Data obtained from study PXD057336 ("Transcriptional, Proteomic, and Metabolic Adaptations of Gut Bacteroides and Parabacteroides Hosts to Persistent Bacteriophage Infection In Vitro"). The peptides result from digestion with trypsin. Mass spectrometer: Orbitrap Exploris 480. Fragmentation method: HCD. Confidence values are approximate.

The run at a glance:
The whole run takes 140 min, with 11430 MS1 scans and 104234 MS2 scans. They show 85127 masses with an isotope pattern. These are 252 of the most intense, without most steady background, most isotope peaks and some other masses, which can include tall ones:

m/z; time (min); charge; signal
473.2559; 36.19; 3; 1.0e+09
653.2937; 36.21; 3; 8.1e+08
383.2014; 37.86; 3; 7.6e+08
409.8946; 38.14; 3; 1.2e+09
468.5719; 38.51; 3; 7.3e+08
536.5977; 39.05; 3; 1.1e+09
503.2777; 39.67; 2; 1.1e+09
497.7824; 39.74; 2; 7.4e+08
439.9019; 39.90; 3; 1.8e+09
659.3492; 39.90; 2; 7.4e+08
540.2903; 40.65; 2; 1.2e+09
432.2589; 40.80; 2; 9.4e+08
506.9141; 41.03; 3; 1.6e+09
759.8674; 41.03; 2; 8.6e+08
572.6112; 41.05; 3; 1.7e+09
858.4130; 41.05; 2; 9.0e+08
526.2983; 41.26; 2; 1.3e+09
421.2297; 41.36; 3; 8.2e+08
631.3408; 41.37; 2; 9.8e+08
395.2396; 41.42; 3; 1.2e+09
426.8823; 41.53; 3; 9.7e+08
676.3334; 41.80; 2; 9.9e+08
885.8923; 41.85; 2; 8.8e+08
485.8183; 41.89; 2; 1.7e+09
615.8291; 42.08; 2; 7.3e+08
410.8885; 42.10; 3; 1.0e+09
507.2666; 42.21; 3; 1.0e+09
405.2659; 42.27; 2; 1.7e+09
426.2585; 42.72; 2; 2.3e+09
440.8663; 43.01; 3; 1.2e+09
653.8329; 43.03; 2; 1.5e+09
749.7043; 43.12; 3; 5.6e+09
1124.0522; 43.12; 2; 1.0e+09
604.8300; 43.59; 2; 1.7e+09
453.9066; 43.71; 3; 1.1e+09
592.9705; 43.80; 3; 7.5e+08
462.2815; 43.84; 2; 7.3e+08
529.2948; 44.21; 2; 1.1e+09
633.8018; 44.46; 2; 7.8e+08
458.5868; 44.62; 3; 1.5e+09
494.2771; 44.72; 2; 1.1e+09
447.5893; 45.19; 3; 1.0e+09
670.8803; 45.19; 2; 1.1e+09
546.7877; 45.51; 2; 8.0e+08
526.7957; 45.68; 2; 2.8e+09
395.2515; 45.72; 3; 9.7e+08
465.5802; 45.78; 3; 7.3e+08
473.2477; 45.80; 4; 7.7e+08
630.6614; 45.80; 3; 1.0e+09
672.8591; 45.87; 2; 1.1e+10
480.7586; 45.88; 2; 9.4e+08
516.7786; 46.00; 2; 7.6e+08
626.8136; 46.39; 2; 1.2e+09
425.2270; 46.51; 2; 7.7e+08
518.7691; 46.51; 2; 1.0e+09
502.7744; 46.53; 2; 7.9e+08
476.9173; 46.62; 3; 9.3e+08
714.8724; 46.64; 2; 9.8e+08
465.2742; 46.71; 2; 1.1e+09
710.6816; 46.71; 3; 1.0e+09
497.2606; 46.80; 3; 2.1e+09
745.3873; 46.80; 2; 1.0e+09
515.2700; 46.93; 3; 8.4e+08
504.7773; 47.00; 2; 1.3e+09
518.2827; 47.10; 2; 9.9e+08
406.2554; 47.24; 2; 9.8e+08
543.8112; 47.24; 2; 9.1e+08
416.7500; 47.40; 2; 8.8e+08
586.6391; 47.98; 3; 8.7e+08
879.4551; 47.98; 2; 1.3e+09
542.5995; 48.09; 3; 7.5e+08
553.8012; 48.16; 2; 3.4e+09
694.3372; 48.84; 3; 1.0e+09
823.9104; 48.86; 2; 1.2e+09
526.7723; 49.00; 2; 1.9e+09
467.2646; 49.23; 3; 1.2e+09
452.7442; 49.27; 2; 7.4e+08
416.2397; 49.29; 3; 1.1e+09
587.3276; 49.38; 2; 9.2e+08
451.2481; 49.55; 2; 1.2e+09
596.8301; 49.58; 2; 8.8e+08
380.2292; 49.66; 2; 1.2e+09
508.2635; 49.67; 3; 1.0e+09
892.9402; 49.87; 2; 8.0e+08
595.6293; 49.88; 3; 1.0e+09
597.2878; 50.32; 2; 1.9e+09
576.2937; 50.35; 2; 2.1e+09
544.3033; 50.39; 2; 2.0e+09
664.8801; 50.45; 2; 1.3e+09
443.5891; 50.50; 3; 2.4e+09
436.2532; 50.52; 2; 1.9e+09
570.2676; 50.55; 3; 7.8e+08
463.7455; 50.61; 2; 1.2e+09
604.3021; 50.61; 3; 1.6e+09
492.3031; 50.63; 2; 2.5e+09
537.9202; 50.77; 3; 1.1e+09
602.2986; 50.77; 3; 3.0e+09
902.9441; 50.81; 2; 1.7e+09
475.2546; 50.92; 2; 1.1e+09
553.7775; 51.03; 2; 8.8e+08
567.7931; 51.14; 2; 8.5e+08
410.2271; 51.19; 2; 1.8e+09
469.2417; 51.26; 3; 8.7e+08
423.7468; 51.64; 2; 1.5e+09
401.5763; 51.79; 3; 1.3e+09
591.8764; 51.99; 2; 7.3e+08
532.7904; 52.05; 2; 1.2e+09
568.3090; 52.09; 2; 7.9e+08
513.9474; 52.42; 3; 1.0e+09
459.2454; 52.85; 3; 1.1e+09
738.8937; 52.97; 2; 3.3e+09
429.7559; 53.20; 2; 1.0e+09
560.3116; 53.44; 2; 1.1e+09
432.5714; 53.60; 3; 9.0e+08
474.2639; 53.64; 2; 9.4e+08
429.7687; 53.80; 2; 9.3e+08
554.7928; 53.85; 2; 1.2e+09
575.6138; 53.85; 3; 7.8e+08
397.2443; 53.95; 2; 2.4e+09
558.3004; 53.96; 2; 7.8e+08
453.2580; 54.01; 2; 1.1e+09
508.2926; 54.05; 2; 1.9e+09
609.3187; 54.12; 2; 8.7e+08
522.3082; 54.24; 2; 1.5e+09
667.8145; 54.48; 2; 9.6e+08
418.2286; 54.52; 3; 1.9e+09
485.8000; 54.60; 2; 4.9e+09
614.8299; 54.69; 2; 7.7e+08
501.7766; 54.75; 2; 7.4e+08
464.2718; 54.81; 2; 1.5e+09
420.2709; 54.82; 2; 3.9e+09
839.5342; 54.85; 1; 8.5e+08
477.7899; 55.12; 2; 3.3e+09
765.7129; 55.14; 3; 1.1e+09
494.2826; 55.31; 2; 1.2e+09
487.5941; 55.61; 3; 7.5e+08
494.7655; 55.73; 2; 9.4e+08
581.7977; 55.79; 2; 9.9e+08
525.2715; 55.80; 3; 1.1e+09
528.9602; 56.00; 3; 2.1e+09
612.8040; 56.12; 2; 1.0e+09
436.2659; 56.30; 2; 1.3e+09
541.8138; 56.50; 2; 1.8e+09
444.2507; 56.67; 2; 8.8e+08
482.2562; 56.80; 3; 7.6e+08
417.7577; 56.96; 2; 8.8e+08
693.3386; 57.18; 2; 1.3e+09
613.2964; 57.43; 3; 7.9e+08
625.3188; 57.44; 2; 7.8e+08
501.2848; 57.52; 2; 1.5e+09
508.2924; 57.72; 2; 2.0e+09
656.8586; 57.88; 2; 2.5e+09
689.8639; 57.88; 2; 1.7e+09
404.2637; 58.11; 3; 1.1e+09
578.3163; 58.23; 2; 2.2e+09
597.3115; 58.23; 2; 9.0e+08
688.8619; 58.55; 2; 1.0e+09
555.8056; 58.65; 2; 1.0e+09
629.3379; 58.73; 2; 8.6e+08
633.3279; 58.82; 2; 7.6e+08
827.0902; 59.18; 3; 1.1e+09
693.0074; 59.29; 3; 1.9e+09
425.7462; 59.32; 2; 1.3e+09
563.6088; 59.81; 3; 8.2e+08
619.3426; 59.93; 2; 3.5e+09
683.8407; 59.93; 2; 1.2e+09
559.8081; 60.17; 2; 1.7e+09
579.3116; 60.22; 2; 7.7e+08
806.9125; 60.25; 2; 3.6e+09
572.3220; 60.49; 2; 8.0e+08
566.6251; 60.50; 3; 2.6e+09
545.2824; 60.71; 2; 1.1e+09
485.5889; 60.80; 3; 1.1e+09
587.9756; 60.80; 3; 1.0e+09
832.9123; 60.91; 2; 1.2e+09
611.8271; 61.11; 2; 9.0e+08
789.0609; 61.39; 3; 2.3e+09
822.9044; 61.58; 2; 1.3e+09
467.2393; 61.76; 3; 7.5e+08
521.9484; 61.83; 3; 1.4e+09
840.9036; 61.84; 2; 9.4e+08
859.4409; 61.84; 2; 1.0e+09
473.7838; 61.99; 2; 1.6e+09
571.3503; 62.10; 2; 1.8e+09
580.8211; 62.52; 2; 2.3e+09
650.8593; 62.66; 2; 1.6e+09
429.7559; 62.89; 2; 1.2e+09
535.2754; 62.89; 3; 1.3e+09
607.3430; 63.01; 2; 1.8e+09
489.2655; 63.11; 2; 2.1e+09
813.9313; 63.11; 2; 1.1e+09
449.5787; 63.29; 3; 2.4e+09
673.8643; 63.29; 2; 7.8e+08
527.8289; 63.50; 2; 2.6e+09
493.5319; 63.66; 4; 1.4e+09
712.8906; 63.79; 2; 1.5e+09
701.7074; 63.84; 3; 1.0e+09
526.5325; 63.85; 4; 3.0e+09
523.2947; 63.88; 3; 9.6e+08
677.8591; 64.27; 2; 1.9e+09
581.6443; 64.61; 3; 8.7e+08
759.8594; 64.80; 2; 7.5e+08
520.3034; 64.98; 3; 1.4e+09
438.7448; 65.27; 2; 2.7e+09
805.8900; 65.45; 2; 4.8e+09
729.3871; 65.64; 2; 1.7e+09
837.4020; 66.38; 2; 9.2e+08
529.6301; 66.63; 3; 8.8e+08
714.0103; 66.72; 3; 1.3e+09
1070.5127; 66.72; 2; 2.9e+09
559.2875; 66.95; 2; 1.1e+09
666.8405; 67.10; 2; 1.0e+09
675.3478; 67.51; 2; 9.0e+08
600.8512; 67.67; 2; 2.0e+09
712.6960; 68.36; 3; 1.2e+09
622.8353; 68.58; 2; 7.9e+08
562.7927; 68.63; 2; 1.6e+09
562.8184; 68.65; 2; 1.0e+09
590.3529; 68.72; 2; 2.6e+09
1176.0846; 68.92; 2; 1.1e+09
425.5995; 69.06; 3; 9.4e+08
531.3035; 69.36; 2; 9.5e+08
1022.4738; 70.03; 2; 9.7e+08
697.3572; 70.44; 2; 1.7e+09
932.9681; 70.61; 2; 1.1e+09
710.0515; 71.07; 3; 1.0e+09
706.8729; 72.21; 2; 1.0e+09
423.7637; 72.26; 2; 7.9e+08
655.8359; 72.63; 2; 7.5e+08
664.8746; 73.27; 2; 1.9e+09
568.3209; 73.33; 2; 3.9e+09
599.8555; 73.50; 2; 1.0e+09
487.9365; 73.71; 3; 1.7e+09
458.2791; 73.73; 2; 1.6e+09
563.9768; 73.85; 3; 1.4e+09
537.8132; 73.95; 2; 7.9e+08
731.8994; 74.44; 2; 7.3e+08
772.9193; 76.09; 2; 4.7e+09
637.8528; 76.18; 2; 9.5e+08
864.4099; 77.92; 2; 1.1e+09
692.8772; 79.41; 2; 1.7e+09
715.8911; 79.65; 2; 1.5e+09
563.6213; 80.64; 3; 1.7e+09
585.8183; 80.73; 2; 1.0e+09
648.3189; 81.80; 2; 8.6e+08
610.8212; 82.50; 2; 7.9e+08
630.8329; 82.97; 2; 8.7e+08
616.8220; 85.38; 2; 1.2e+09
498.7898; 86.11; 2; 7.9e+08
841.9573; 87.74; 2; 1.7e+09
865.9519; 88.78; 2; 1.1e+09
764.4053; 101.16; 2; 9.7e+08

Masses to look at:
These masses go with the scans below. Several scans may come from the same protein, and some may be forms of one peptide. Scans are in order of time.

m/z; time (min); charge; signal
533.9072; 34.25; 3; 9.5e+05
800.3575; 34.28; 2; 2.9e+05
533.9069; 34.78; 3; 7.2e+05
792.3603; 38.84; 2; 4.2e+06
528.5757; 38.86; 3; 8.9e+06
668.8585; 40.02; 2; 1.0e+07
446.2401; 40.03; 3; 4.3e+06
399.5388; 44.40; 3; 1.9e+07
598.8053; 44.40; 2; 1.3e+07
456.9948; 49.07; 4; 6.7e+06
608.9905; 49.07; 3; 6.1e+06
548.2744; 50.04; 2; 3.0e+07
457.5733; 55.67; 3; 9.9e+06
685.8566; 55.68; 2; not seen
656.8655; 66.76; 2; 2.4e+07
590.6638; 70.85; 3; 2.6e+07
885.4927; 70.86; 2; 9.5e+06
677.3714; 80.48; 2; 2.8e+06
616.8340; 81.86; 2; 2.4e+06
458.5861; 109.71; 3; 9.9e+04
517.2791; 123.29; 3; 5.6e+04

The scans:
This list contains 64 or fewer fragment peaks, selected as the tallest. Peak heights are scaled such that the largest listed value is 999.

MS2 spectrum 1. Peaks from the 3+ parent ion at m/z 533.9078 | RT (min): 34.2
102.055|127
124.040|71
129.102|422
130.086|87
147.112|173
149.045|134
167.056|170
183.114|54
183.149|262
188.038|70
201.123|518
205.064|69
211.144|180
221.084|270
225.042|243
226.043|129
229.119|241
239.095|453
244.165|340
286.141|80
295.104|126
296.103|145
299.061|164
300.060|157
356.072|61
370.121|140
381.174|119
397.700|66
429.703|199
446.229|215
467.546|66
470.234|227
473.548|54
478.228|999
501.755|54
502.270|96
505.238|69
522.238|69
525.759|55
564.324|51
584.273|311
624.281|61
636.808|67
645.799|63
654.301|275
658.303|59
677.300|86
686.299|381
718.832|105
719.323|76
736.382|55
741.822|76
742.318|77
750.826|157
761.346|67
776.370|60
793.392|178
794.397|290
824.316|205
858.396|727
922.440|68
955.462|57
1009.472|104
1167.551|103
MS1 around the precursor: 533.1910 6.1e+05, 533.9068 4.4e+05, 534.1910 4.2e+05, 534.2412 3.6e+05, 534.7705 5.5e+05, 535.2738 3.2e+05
Annotated peaks: 102.055 immonium E, 129.102 y1-18, 130.086 y1-17, 147.112 y1, 201.123 a2, 229.119 b2, 286.141 b3, 505.238 y9^2, 564.324 y4, 584.273 y11^2, 654.301 y13-64^2, 677.300 y13-18^2, 686.299 y13^2, 736.382 y6, 741.822 y14-18^2, 742.318 y14-17^2, 750.826 y14^2, 776.370 y7-17, 793.392 y7, 922.440 y8, 1009.472 y9, 1167.551 y11
Match: VEGM[Oxidation]GTSEGGDRFNK
How sure: 99%

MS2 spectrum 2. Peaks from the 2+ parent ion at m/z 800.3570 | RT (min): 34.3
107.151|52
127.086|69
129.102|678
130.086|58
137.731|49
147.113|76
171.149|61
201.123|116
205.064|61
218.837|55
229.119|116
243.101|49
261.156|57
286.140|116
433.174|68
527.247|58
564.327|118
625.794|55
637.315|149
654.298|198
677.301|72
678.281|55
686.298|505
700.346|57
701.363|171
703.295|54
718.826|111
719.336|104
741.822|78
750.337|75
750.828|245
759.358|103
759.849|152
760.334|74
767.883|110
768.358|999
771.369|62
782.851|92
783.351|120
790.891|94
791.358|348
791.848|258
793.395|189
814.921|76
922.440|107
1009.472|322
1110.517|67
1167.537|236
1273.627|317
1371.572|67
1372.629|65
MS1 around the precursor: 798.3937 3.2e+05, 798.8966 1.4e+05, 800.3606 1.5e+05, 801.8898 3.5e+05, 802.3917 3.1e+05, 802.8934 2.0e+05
The same neutral mass as scan 1, at another charge and at about the same time. Shared peaks include scan 1's y1, y4, y7, y8, y9, y11, y13^2 and y14^2.
Annotated peaks: 129.102 y1-18, 130.086 y1-17, 147.113 y1, 201.123 a2, 205.064 GM[Oxidation] internal, 229.119 b2, 261.156 y2, 286.140 b3, 433.174 b4, 527.247 b6-64, 564.327 y4, 677.301 y13-18^2, 678.281 b7, 686.298 y13^2, 718.826 y14-64^2, 741.822 y14-18^2, 750.828 y14^2, 768.358 precursor-64^2, 791.358 precursor-18^2, 791.848 precursor-17^2, 793.395 y7, 922.440 y8, 1009.472 y9, 1110.517 y10, 1167.537 y11
Match: VEGM[Oxidation]GTSEGGDRFNK
How sure: 99%

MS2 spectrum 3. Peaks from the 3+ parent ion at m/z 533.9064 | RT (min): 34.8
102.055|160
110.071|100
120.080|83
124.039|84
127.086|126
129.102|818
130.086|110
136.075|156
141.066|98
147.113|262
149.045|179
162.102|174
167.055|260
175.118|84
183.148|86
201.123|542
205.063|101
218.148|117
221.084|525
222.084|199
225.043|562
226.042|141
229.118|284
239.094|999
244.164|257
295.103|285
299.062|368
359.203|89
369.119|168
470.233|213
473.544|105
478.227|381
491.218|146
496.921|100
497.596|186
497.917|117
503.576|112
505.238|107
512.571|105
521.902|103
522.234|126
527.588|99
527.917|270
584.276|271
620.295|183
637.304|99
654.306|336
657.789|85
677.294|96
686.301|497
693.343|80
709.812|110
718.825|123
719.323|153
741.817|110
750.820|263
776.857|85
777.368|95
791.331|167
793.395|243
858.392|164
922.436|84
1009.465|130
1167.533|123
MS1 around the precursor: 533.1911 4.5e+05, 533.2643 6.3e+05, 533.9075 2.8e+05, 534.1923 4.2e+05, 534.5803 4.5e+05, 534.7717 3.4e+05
Same neutral mass as scan 2, in a different charge state and at about the same time. Recurring here: that scan's b2, y1, y7, y8, y9, y11, y13^2 and y14^2.
Annotated peaks: 102.055 immonium E, 120.080 immonium F, 129.102 y1-18, 130.086 y1-17, 147.113 y1, 201.123 a2, 229.118 b2, 505.238 y9^2, 512.571 precursor-64^3, 584.276 y11^2, 654.306 y13-64^2, 657.789 y12^2, 677.294 y13-18^2, 686.301 y13^2, 718.825 y14-64^2, 719.323 y14-64^2+i, 741.817 y14-18^2, 750.820 y14^2, 793.395 y7, 922.436 y8, 1009.465 y9, 1167.533 y11
Match: VEGM[Oxidation]GTSEGGDRFNK
How sure: 99%

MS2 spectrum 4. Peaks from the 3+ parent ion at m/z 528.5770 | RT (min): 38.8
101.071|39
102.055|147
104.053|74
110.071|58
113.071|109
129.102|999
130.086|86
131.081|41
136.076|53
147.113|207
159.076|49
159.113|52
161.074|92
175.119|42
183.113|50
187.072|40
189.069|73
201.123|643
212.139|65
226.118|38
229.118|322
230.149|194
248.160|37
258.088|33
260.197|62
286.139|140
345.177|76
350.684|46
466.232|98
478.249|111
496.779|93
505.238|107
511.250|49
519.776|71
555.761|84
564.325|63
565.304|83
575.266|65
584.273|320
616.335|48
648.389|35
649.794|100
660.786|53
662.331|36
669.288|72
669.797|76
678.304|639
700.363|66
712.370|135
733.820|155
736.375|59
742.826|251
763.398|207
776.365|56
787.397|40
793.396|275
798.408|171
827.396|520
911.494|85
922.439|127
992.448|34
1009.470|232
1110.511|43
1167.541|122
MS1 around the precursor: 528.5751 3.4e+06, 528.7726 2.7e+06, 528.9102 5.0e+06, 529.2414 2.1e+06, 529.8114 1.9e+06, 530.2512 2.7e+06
Against scan 3, the neutral mass is about 15.99 Da lighter. Shared peaks include that scan's b2, y1, y7, y8, y9, y9^2, y11 and y11^2. Moved by the same mass, divided by the ion's charge: that scan's y12^2 to 649.794, y13^2 to 678.304, y14^2 to 742.826.
Annotated peaks: 102.055 immonium E, 104.053 immonium M, 129.102 y1-18, 130.086 y1-17, 131.081 y2^2, 147.113 y1, 159.076 GT internal, 161.074 GM-28 internal, 187.072 EG internal, 189.069 GM internal, 201.123 a2, 229.118 b2, 286.139 b3, 505.238 y9^2, 555.761 y10^2, 564.325 y4, 575.266 y11-18^2, 584.273 y11^2, 649.794 y12^2, 662.331 y5-17, 669.797 y13-17^2, 678.304 y13^2, 733.820 y14-18^2, 736.375 y6, 742.826 y14^2, 776.365 y7-17, 793.396 y7, 922.439 y8, 992.448 y9-17, 1009.470 y9, 1110.511 y10, 1167.541 y11
Match: VEGMGTSEGGDRFNK
How sure: 99%
Probably co-isolated: TKDFVAM[Oxidation]TK/2 at m/z 528.77, with 230.149 b2, 248.160 y2, 345.177 b3, 466.232 y4, 565.304 y5, 712.370 y6, 827.396 y7

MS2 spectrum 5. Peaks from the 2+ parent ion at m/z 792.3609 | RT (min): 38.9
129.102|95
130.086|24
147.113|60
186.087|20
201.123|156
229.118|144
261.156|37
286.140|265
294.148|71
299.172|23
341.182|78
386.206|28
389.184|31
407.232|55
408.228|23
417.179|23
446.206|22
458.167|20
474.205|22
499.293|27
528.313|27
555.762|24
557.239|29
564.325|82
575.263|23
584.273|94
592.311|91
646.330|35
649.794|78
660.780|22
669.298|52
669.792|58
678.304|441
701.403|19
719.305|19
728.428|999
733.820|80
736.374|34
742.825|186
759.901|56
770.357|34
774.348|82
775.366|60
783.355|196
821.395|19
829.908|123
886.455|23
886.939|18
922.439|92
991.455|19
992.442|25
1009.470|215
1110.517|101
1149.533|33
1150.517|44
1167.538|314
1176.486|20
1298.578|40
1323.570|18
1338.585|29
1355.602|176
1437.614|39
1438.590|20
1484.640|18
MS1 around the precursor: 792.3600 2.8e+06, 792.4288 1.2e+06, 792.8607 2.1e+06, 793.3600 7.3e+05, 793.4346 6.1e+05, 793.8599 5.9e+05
Same neutral mass as scan 4, in a different charge state and at about the same time. Recurring here: scan 4's y9, y10, y10^2, y11, y11^2, y12^2, y13^2 and y14^2.
Annotated peaks: 129.102 y1-18, 130.086 y1-17, 147.113 y1, 201.123 a2, 229.118 b2, 261.156 y2, 286.140 b3, 389.184 a4, 408.228 y3, 417.179 b4, 446.206 a5, 474.205 b5, 555.762 y10^2, 557.239 b6-18, 564.325 y4, 575.263 y11-18^2, 584.273 y11^2, 649.794 y12^2, 669.298 y13-18^2, 669.792 y13-17^2, 678.304 y13^2, 719.305 b14^2, 733.820 y14-18^2, 736.374 y6, 742.825 y14^2, 783.355 precursor-18^2, 922.439 y8, 991.455 y9-18, 992.442 y9-17, 1009.470 y9, 1110.517 y10, 1149.533 y11-18, 1150.517 y11-17, 1167.538 y11, 1176.486 b12, 1298.578 y12, 1323.570 b13, 1338.585 y13-17, 1355.602 y13, 1437.614 b14, 1484.640 y14
Match: VEGMGTSEGGDRFNK
How sure: 99%

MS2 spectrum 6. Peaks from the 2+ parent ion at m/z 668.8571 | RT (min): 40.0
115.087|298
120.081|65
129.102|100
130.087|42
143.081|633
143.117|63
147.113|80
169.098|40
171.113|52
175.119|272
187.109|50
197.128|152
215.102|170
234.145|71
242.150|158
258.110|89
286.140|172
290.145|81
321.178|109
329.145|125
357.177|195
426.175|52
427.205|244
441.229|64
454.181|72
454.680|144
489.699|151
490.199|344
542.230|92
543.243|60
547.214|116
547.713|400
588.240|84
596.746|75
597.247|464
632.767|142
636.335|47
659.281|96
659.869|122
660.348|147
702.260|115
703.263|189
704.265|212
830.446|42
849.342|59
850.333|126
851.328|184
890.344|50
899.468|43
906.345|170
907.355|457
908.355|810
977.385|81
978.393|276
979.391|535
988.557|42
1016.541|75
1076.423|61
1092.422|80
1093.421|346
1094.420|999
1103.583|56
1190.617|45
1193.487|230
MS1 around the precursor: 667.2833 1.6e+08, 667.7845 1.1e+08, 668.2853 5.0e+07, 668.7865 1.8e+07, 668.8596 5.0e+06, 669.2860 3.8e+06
Annotated peaks: 129.102 y1-18, 130.087 y1-17, 147.113 y1, 234.145 y2, 321.178 y3, 660.348 precursor-17^2, 830.446 b8, 899.468 b9-18, 1016.541 b10, 1103.583 b11, 1190.617 b12
Match: RDLTGSVTSVSSK
How sure: 90%
Probably co-isolated: AAVDAGFC[Carbamidomethyl]DHDR/2 at m/z 667.28, with 143.081 b2, 175.119 y1, 242.150 b3, 290.145 y2, 357.177 b4, 427.205 y3, 542.230 y4, 1092.422 y9

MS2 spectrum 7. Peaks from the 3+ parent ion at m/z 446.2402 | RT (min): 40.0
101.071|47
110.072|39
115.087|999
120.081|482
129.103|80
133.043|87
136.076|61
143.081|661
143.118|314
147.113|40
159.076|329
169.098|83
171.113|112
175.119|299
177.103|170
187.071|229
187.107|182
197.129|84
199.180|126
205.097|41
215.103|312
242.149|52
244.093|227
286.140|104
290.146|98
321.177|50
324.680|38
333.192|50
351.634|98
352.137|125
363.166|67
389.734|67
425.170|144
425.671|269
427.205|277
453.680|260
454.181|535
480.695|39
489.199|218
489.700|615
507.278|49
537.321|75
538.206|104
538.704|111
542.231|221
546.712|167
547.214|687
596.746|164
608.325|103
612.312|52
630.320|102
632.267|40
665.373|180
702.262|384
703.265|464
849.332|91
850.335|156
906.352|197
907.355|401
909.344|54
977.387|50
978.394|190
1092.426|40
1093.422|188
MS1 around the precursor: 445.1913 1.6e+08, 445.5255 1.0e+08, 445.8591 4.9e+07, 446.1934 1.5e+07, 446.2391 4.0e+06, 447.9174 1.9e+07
Annotated peaks: 129.103 y1-18, 147.113 y1, 321.177 y3, 507.278 y5, 608.325 y6, 612.312 b6-18, 630.320 b6
Match: RDLTGSVTSVSSK
How sure: 90%
Probably co-isolated: AAVDAGFC[Carbamidomethyl]DHDR/3 at m/z 445.19, with 143.081 b2, 175.119 y1, 242.149 b3, 290.146 y2, 427.205 y3, 542.231 y4, 702.262 y5, 849.332 y6, 906.352 y7, 977.387 y8

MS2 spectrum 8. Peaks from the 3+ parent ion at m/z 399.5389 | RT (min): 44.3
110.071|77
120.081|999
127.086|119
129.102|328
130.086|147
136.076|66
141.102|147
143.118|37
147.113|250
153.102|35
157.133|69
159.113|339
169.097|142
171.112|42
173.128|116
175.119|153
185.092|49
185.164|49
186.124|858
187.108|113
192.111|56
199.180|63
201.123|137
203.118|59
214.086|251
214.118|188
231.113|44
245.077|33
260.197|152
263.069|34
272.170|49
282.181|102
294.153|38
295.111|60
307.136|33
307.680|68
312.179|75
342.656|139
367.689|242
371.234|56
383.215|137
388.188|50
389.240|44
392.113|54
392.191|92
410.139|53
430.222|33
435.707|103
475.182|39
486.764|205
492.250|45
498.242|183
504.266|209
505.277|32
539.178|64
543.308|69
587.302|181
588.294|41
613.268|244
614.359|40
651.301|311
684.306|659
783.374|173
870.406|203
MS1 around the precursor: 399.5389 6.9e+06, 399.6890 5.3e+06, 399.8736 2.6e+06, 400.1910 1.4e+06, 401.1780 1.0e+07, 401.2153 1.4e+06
Annotated peaks: 110.071 immonium H, 175.119 y1, 186.124 a2, 192.111 y3^2, 214.118 b2, 307.136 y5^2, 312.179 y2, 342.656 y6^2, 383.215 y3, 392.191 y7^2, 435.707 y8^2, 492.250 y9^2, 498.242 y4, 613.268 y5, 684.306 y6, 783.374 y7, 870.406 y8
Match: NVLSVADDAHR
How sure: 99%

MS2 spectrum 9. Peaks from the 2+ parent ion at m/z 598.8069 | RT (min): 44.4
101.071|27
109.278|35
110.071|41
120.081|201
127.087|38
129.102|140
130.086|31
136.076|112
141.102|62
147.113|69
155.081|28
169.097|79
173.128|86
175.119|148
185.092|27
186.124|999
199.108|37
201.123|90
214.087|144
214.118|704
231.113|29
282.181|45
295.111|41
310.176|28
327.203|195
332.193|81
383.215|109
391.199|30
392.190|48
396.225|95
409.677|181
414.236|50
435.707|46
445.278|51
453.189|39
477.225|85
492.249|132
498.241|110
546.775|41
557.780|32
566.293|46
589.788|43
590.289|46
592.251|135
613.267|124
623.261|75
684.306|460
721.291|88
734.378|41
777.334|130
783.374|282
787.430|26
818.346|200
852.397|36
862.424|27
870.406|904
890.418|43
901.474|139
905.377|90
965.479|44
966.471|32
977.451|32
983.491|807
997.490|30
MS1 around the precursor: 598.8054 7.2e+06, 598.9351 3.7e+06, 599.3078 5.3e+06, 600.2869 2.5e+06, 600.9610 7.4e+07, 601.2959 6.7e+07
Same neutral mass as scan 8, in a different charge state and at about the same time. Recurring here: that scan's y4, y5, y6, y7, y7^2, y8, y8^2 and y9^2.
Annotated peaks: 110.071 immonium H, 173.128 LS-28 internal, 175.119 y1, 186.124 a2, 201.123 LS internal, 214.118 b2, 310.176 b3-17, 327.203 b3, 383.215 y3, 392.190 y7^2, 396.225 b4-18, 414.236 b4, 435.707 y8^2, 492.249 y9^2, 498.241 y4, 590.289 precursor-17^2, 613.267 y5, 684.306 y6, 783.374 y7, 852.397 y8-18, 870.406 y8, 965.479 y9-18, 966.471 y9-17, 983.491 y9
Match: NVLSVADDAHR
How sure: 99%
Probably co-isolated: FM[Oxidation]NNEVIGQK/2 at m/z 598.29, with 147.113 y1, 295.111 b2, 332.193 y3, 445.278 y4, 787.430 y7, 901.474 y8

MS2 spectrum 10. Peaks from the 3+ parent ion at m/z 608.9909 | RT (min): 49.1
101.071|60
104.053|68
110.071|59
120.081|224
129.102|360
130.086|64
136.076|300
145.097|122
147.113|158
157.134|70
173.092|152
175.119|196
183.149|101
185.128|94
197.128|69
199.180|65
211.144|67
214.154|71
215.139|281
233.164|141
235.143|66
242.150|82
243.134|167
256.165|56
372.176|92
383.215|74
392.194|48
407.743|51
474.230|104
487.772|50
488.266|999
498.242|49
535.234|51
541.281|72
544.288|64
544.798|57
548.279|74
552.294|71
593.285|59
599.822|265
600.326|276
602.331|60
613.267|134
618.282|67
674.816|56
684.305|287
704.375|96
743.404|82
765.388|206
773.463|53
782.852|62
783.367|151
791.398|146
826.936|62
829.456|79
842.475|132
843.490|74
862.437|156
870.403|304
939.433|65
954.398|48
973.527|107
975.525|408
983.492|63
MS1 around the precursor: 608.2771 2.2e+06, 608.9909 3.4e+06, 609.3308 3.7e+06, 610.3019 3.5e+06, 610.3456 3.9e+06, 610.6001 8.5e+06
Against scan 9, the neutral mass is about 628.35 Da heavier. Shared peaks include that scan's y3, y4, y5, y6, y7, y7^2, y8 and y9. Moved by the same mass: that scan's b2 to 842.475 (b8 here).
Annotated peaks: 110.071 immonium H, 145.097 a2, 173.092 b2, 175.119 y1, 383.215 y3, 392.194 y7^2, 498.242 y4, 613.267 y5, 684.305 y6, 743.404 b7, 783.367 y7, 826.936 y15^2, 842.475 b8, 870.403 y8, 983.492 y9
Match: TALTNKNVLSVADDAHR
How sure: 99%

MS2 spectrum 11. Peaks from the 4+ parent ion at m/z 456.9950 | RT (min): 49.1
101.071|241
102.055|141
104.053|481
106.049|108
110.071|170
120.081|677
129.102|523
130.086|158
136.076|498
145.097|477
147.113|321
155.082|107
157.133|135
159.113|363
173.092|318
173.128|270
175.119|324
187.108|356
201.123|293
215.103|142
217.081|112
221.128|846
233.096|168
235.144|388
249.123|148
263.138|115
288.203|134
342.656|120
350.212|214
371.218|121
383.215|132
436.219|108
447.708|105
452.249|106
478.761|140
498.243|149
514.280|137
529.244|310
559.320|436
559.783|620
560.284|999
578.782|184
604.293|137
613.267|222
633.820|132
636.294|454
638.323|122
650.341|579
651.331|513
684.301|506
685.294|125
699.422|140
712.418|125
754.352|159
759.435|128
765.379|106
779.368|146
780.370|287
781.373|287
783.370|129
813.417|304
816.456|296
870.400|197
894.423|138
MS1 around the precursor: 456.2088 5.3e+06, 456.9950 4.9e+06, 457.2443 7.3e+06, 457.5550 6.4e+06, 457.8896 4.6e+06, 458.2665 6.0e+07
The same neutral mass as scan 10, in a different charge state and at about the same time. The peaks in common include that scan's b2, y1, y3, y4, y5, y6, y7 and y8.
Annotated peaks: 110.071 immonium H, 145.097 a2, 155.082 b2-18, 173.092 b2, 175.119 y1, 342.656 y6^2, 383.215 y3, 498.243 y4, 613.267 y5, 684.301 y6, 783.370 y7, 870.400 y8
Match: TALTNKNVLSVADDAHR
How sure: 99%

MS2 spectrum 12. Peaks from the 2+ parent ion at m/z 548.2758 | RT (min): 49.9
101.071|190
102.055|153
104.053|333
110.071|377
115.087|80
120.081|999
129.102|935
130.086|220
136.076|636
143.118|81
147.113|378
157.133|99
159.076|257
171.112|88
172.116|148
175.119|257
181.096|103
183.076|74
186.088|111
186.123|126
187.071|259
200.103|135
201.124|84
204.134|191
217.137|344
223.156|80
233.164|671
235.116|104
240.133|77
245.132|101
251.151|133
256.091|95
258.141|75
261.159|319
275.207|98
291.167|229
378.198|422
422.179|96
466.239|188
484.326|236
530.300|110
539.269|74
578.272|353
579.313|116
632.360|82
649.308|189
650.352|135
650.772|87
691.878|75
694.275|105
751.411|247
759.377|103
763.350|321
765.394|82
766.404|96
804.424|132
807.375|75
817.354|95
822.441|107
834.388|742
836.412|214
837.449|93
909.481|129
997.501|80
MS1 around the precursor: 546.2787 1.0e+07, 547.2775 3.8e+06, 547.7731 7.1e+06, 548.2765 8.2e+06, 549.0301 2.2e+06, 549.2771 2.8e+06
Annotated peaks: 120.081 immonium F, 175.119 y1, 233.164 a2, 261.159 b2, 422.179 y3, 578.272 y5, 649.308 y6, 763.350 y7, 817.354 y8-17, 834.388 y8
Match: FLANAGVC[Carbamidomethyl]SR selected as M+1
How sure: 90%

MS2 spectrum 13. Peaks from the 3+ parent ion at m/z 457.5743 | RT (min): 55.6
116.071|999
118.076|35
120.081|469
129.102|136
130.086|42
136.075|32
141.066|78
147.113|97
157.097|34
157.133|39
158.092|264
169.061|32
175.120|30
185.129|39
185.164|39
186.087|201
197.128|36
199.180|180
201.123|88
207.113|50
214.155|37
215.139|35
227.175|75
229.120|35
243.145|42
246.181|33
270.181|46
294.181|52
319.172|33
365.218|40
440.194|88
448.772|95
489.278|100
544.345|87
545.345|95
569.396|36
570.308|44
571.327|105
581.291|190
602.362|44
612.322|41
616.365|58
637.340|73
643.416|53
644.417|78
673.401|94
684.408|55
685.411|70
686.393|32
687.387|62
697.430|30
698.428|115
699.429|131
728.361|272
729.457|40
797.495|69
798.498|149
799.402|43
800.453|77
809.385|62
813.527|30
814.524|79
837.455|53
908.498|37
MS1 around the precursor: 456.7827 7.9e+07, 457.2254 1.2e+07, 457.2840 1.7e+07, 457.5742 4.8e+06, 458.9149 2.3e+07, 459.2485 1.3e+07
Annotated peaks: 120.081 immonium F, 129.102 y1-18, 130.086 y1-17, 136.075 immonium Y, 147.113 y1, 207.113 a2, 319.172 y5^2, 612.322 y11^2, 637.340 y5, 837.455 y7, 908.498 y8
Match: FSDLASIYNGRK
How sure: 90%
Probably co-isolated: NAFSEAFK/2 at m/z 457.22, with 186.087 b2, 294.181 y2, 365.218 y3, 581.291 y5, 728.361 y6, 799.402 y7

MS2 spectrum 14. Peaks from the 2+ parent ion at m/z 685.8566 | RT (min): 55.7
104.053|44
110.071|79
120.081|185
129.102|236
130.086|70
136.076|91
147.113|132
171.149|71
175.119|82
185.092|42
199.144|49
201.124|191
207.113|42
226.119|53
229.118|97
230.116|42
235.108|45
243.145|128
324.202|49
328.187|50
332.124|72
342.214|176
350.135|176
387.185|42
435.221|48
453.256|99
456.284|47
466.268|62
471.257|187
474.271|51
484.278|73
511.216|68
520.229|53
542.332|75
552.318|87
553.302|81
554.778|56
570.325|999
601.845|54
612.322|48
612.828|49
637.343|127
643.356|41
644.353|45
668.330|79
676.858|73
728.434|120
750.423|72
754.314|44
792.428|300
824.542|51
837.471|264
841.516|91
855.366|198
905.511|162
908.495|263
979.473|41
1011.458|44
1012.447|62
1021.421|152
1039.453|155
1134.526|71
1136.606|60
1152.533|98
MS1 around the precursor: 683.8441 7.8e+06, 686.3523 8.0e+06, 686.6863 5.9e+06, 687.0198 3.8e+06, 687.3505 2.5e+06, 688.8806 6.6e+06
The same neutral mass as scan 13, in a different charge state and at about the same time. Shared peaks include scan 13's y1, y5, y8 and y11^2.
Annotated peaks: 120.081 immonium F, 129.102 y1-18, 130.086 y1-17, 136.076 immonium Y, 147.113 y1, 207.113 a2, 235.108 b2, 332.124 b3-18, 350.135 b3, 387.185 SDLA internal, 435.221 ASIY internal, 474.271 y4, 612.322 y11^2, 612.828 y11^2+i, 637.343 y5, 676.858 precursor-18^2, 750.423 y6, 908.495 y8, 1136.606 y10
Match: FSDLASIYNGRK
How sure: 99%
Probably co-isolated: VVEHEC[Carbamidomethyl]TPSILGM[Oxidation]VDKVK/3 at m/z 686.35, with 199.144 b2, 328.187 b3, 754.314 b6, 792.428 y7, 855.366 b7, 905.511 y8, 1039.453 b9, 1152.533 b10

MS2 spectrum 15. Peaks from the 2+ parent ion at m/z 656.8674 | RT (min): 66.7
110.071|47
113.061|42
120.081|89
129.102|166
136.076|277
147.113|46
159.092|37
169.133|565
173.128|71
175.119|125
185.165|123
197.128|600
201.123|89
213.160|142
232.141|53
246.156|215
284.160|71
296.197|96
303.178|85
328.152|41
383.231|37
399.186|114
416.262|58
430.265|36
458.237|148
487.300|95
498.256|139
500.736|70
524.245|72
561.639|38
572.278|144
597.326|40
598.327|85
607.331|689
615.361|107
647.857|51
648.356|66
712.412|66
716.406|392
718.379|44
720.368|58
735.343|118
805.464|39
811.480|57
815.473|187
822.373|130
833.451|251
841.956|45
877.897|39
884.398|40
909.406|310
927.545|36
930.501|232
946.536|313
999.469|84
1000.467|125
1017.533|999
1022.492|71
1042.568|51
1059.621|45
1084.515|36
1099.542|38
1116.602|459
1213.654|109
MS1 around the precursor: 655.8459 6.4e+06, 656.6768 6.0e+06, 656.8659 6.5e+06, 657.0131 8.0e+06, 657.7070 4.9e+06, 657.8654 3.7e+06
Annotated peaks: 169.133 a2, 173.128 VT-28 internal, 175.119 y1, 197.128 b2, 201.123 VT internal, 232.141 y2, 284.160 PVS internal, 296.197 b3, 303.178 y3, 383.231 b4, 399.186 PVSD internal, 416.262 y4, 487.300 y5, 498.256 b5, 597.326 b6, 598.327 y6-17, 607.331 y12^2, 615.361 y6, 647.857 precursor-18^2, 648.356 precursor-17^2, 716.406 y7, 815.473 y8, 930.501 y9, 1017.533 y10, 1116.602 y11, 1213.654 y12
Match: VPVSDVTQALAGR
How sure: 99%

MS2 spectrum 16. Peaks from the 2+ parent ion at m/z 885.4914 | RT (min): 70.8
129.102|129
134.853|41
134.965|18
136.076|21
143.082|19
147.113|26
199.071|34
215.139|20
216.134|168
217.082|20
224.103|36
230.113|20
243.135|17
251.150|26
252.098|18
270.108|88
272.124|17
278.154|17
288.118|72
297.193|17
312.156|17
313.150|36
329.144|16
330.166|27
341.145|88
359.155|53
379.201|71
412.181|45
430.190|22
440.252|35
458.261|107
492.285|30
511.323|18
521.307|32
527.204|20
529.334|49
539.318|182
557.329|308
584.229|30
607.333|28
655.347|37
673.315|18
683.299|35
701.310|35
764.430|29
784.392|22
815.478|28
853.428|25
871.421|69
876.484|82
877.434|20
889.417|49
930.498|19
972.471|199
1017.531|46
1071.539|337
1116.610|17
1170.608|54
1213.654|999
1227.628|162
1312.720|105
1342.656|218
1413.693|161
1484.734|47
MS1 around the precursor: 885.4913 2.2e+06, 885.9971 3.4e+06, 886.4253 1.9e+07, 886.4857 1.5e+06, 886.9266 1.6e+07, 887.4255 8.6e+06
Against scan 15, this peptide measures about 457.25 Da heavier. Recurring here: that scan's y8, y9, y10, y11, y12 and y12^2.
Annotated peaks: 215.139 a2, 216.134 SK internal, 230.113 TQ internal, 243.135 b2, 312.156 b3-18, 330.166 b3, 440.252 b4-18, 458.261 b4, 529.334 a5, 539.318 b5-18, 557.329 b5, 607.333 y12^2, 764.430 y15^2, 815.478 y8, 876.484 precursor-18^2, 930.498 y9, 1017.531 y10, 1116.610 y11, 1213.654 y12, 1312.720 y13
Match: ELSKVPVSDVTQALAGR
How sure: 99%
Probably co-isolated: ESAAADGVVTSEYITMK/2 at m/z 886.43, with 147.113 y1, 217.082 b2, 278.154 y2, 288.118 b3, 359.155 b4, 379.201 y3, 492.285 y4, 655.347 y5, 701.310 b8, 784.392 y6, 871.421 y7, 972.471 y8, 1071.539 y9, 1170.608 y10, 1227.628 y11, 1342.656 y12, 1413.693 y13, 1484.734 y14

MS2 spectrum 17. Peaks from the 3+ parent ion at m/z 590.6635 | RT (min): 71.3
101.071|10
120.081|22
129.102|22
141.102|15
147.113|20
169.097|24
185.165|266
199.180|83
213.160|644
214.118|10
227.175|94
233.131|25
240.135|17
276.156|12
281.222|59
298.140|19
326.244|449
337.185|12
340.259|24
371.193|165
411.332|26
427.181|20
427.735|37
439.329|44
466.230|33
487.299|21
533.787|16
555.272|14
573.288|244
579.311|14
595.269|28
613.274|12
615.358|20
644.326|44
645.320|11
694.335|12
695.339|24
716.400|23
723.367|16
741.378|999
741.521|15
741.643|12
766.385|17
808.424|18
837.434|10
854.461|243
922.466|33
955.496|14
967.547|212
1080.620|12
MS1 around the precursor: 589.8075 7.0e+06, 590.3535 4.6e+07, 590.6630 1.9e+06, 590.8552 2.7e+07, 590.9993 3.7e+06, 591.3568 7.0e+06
Compared with scan 15, this peptide measures about 457.25 Da heavier. The peaks in common include that scan's y5, y6 and y7. Shifted by that mass: scan 15's b5 to 955.496 (b9 here).
Annotated peaks: 101.071 immonium Q, 487.299 y5, 615.358 y6, 716.400 y7, 955.496 b9
Match: ELSKVPVSDVTQALAGR
How sure: 90%
Probably co-isolated: VLILPAPAEEK/2 at m/z 590.35, with 147.113 y1, 213.160 b2, 276.156 y2, 326.244 b3, 439.329 b4, 573.288 y5, 644.326 y6, 741.378 y7, 854.461 y8, 967.547 y9

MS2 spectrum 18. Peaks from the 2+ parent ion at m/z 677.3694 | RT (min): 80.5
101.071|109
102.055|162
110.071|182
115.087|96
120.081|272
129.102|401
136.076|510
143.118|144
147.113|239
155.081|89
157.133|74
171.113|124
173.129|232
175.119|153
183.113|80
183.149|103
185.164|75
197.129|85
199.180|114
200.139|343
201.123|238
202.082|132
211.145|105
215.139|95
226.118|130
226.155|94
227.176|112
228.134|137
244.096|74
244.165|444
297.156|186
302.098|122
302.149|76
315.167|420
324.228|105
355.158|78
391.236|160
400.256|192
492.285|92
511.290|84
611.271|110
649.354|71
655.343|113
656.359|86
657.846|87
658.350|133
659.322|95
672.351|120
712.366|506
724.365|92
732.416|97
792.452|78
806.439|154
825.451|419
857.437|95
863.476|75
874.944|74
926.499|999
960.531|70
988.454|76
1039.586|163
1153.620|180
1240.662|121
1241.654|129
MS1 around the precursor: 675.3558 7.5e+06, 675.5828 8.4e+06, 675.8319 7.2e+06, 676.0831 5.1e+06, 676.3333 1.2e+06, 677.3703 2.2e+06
Annotated peaks: 120.081 immonium F, 129.102 y1-18, 136.076 immonium Y, 143.118 LG-28 internal, 147.113 y1, 171.113 LG internal, 173.129 a2, 183.113 b2-18, 197.129 IT-18 internal, 200.139 NI-28 internal, 201.123 b2, 202.082 SN internal, 215.139 IT internal, 226.155 y2-18, 228.134 NI internal, 244.165 y2, 297.156 b3-18, 315.167 b3, 391.236 y3, 492.285 y4, 511.290 b5-18, 655.343 y5, 712.366 y6, 825.451 y7, 926.499 y8, 1039.586 y9, 1153.620 y10, 1240.662 y11
Match: LSNITLGYTFPK
How sure: 90%

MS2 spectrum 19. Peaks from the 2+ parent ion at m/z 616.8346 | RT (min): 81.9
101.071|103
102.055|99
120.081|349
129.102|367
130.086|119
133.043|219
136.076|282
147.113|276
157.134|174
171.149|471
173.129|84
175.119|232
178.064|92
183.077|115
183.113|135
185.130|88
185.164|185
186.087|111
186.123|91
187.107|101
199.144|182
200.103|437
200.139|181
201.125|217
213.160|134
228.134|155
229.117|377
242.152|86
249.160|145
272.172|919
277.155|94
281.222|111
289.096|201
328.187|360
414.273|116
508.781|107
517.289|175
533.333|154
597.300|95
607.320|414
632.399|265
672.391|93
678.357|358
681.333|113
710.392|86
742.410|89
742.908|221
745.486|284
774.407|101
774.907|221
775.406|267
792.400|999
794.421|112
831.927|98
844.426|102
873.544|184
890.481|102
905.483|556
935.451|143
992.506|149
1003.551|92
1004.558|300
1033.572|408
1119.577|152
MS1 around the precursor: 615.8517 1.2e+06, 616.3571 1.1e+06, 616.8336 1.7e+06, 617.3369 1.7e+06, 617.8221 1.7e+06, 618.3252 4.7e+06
Annotated peaks: 102.055 immonium E, 120.081 immonium F, 175.119 y1, 201.125 a2, 229.117 b2, 328.187 b3, 607.320 y5, 678.357 y6, 792.400 y7, 905.483 y8, 1004.558 y9, 1119.577 y10
Match: LDVLNAGEFVR
How sure: 99%

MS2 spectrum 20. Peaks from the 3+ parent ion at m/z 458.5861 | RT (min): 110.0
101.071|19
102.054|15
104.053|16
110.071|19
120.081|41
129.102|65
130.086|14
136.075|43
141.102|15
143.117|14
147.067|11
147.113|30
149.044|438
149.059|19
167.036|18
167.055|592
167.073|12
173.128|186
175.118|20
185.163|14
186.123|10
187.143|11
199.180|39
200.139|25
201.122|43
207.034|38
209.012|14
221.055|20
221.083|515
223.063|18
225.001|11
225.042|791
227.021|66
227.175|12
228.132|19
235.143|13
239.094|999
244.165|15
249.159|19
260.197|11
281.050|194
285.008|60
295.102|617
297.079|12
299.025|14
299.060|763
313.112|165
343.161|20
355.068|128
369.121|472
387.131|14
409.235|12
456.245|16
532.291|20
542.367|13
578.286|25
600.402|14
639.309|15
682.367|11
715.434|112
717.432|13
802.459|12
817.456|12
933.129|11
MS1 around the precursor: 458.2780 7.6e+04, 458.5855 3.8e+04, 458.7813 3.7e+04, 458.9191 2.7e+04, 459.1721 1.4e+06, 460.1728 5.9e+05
Annotated peaks: no assignments
Match: not identified

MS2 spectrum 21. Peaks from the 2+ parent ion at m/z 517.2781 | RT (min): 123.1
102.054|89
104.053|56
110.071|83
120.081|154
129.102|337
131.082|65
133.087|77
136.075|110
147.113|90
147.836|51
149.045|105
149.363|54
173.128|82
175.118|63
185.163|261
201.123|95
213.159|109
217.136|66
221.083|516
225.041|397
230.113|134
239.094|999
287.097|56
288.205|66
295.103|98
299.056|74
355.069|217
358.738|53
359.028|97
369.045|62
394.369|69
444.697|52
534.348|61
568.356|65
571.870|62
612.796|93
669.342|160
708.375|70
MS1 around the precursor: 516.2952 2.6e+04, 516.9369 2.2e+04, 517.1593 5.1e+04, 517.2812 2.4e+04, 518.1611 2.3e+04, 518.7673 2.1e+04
Annotated peaks: no assignments
Match: no reliable match

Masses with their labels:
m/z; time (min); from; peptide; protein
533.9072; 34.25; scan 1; VEGM[Oxidation]GTSEGGDRFNK; TonB-dependent receptor (A0A3E4IEM2)
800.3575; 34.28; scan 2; VEGM[Oxidation]GTSEGGDRFNK; TonB-dependent receptor (A0A3E4IEM2)
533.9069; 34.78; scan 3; VEGM[Oxidation]GTSEGGDRFNK; TonB-dependent receptor (A0A3E4IEM2)
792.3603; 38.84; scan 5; VEGMGTSEGGDRFNK; TonB-dependent receptor (A0A3E4IEM2)
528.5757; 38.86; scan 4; VEGMGTSEGGDRFNK; TonB-dependent receptor (A0A3E4IEM2)
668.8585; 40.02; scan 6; RDLTGSVTSVSSK; TonB-dependent receptor (A0A3E4IEM2)
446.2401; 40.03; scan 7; RDLTGSVTSVSSK; TonB-dependent receptor (A0A3E4IEM2)
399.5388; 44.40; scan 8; NVLSVADDAHR; TonB-dependent receptor (A0A3E4IEM2)
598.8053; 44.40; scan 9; NVLSVADDAHR; TonB-dependent receptor (A0A3E4IEM2)
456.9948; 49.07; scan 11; TALTNKNVLSVADDAHR; TonB-dependent receptor (A0A3E4IEM2)
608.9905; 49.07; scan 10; TALTNKNVLSVADDAHR; TonB-dependent receptor (A0A3E4IEM2)
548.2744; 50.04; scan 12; FLANAGVC[Carbamidomethyl]SR selected as M+1; rluB
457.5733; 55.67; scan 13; FSDLASIYNGRK; TonB-dependent receptor (A0A3E4IEM2)
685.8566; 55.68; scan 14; FSDLASIYNGRK; TonB-dependent receptor (A0A3E4IEM2)
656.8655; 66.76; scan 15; VPVSDVTQALAGR; TonB-dependent receptor (A0A3E4IEM2)
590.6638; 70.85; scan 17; ELSKVPVSDVTQALAGR; TonB-dependent receptor (A0A3E4IEM2)
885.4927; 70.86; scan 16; ELSKVPVSDVTQALAGR; TonB-dependent receptor (A0A3E4IEM2)
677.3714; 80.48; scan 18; LSNITLGYTFPK; TonB-dependent receptor (A0A3E4IEM2)
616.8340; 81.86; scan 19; LDVLNAGEFVR; TonB-dependent receptor (A0A3E4IEM2)
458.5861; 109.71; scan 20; unknown; -
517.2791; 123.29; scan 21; unknown; -

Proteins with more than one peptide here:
- Scans 1, 2, 3, 4, 5, 6, 7, 8, 9, 10, 11, 13, 14, 15, 16, 17, 18 and 19: 9 peptides of TonB-dependent receptor (DWZ32_03395, A0A3E4IEM2, Bacteroides intestinalis). These scans cover residues 119-148, 257-267, 297-308, 387-401, 926-942 and 994-1005 of its 1068 residues.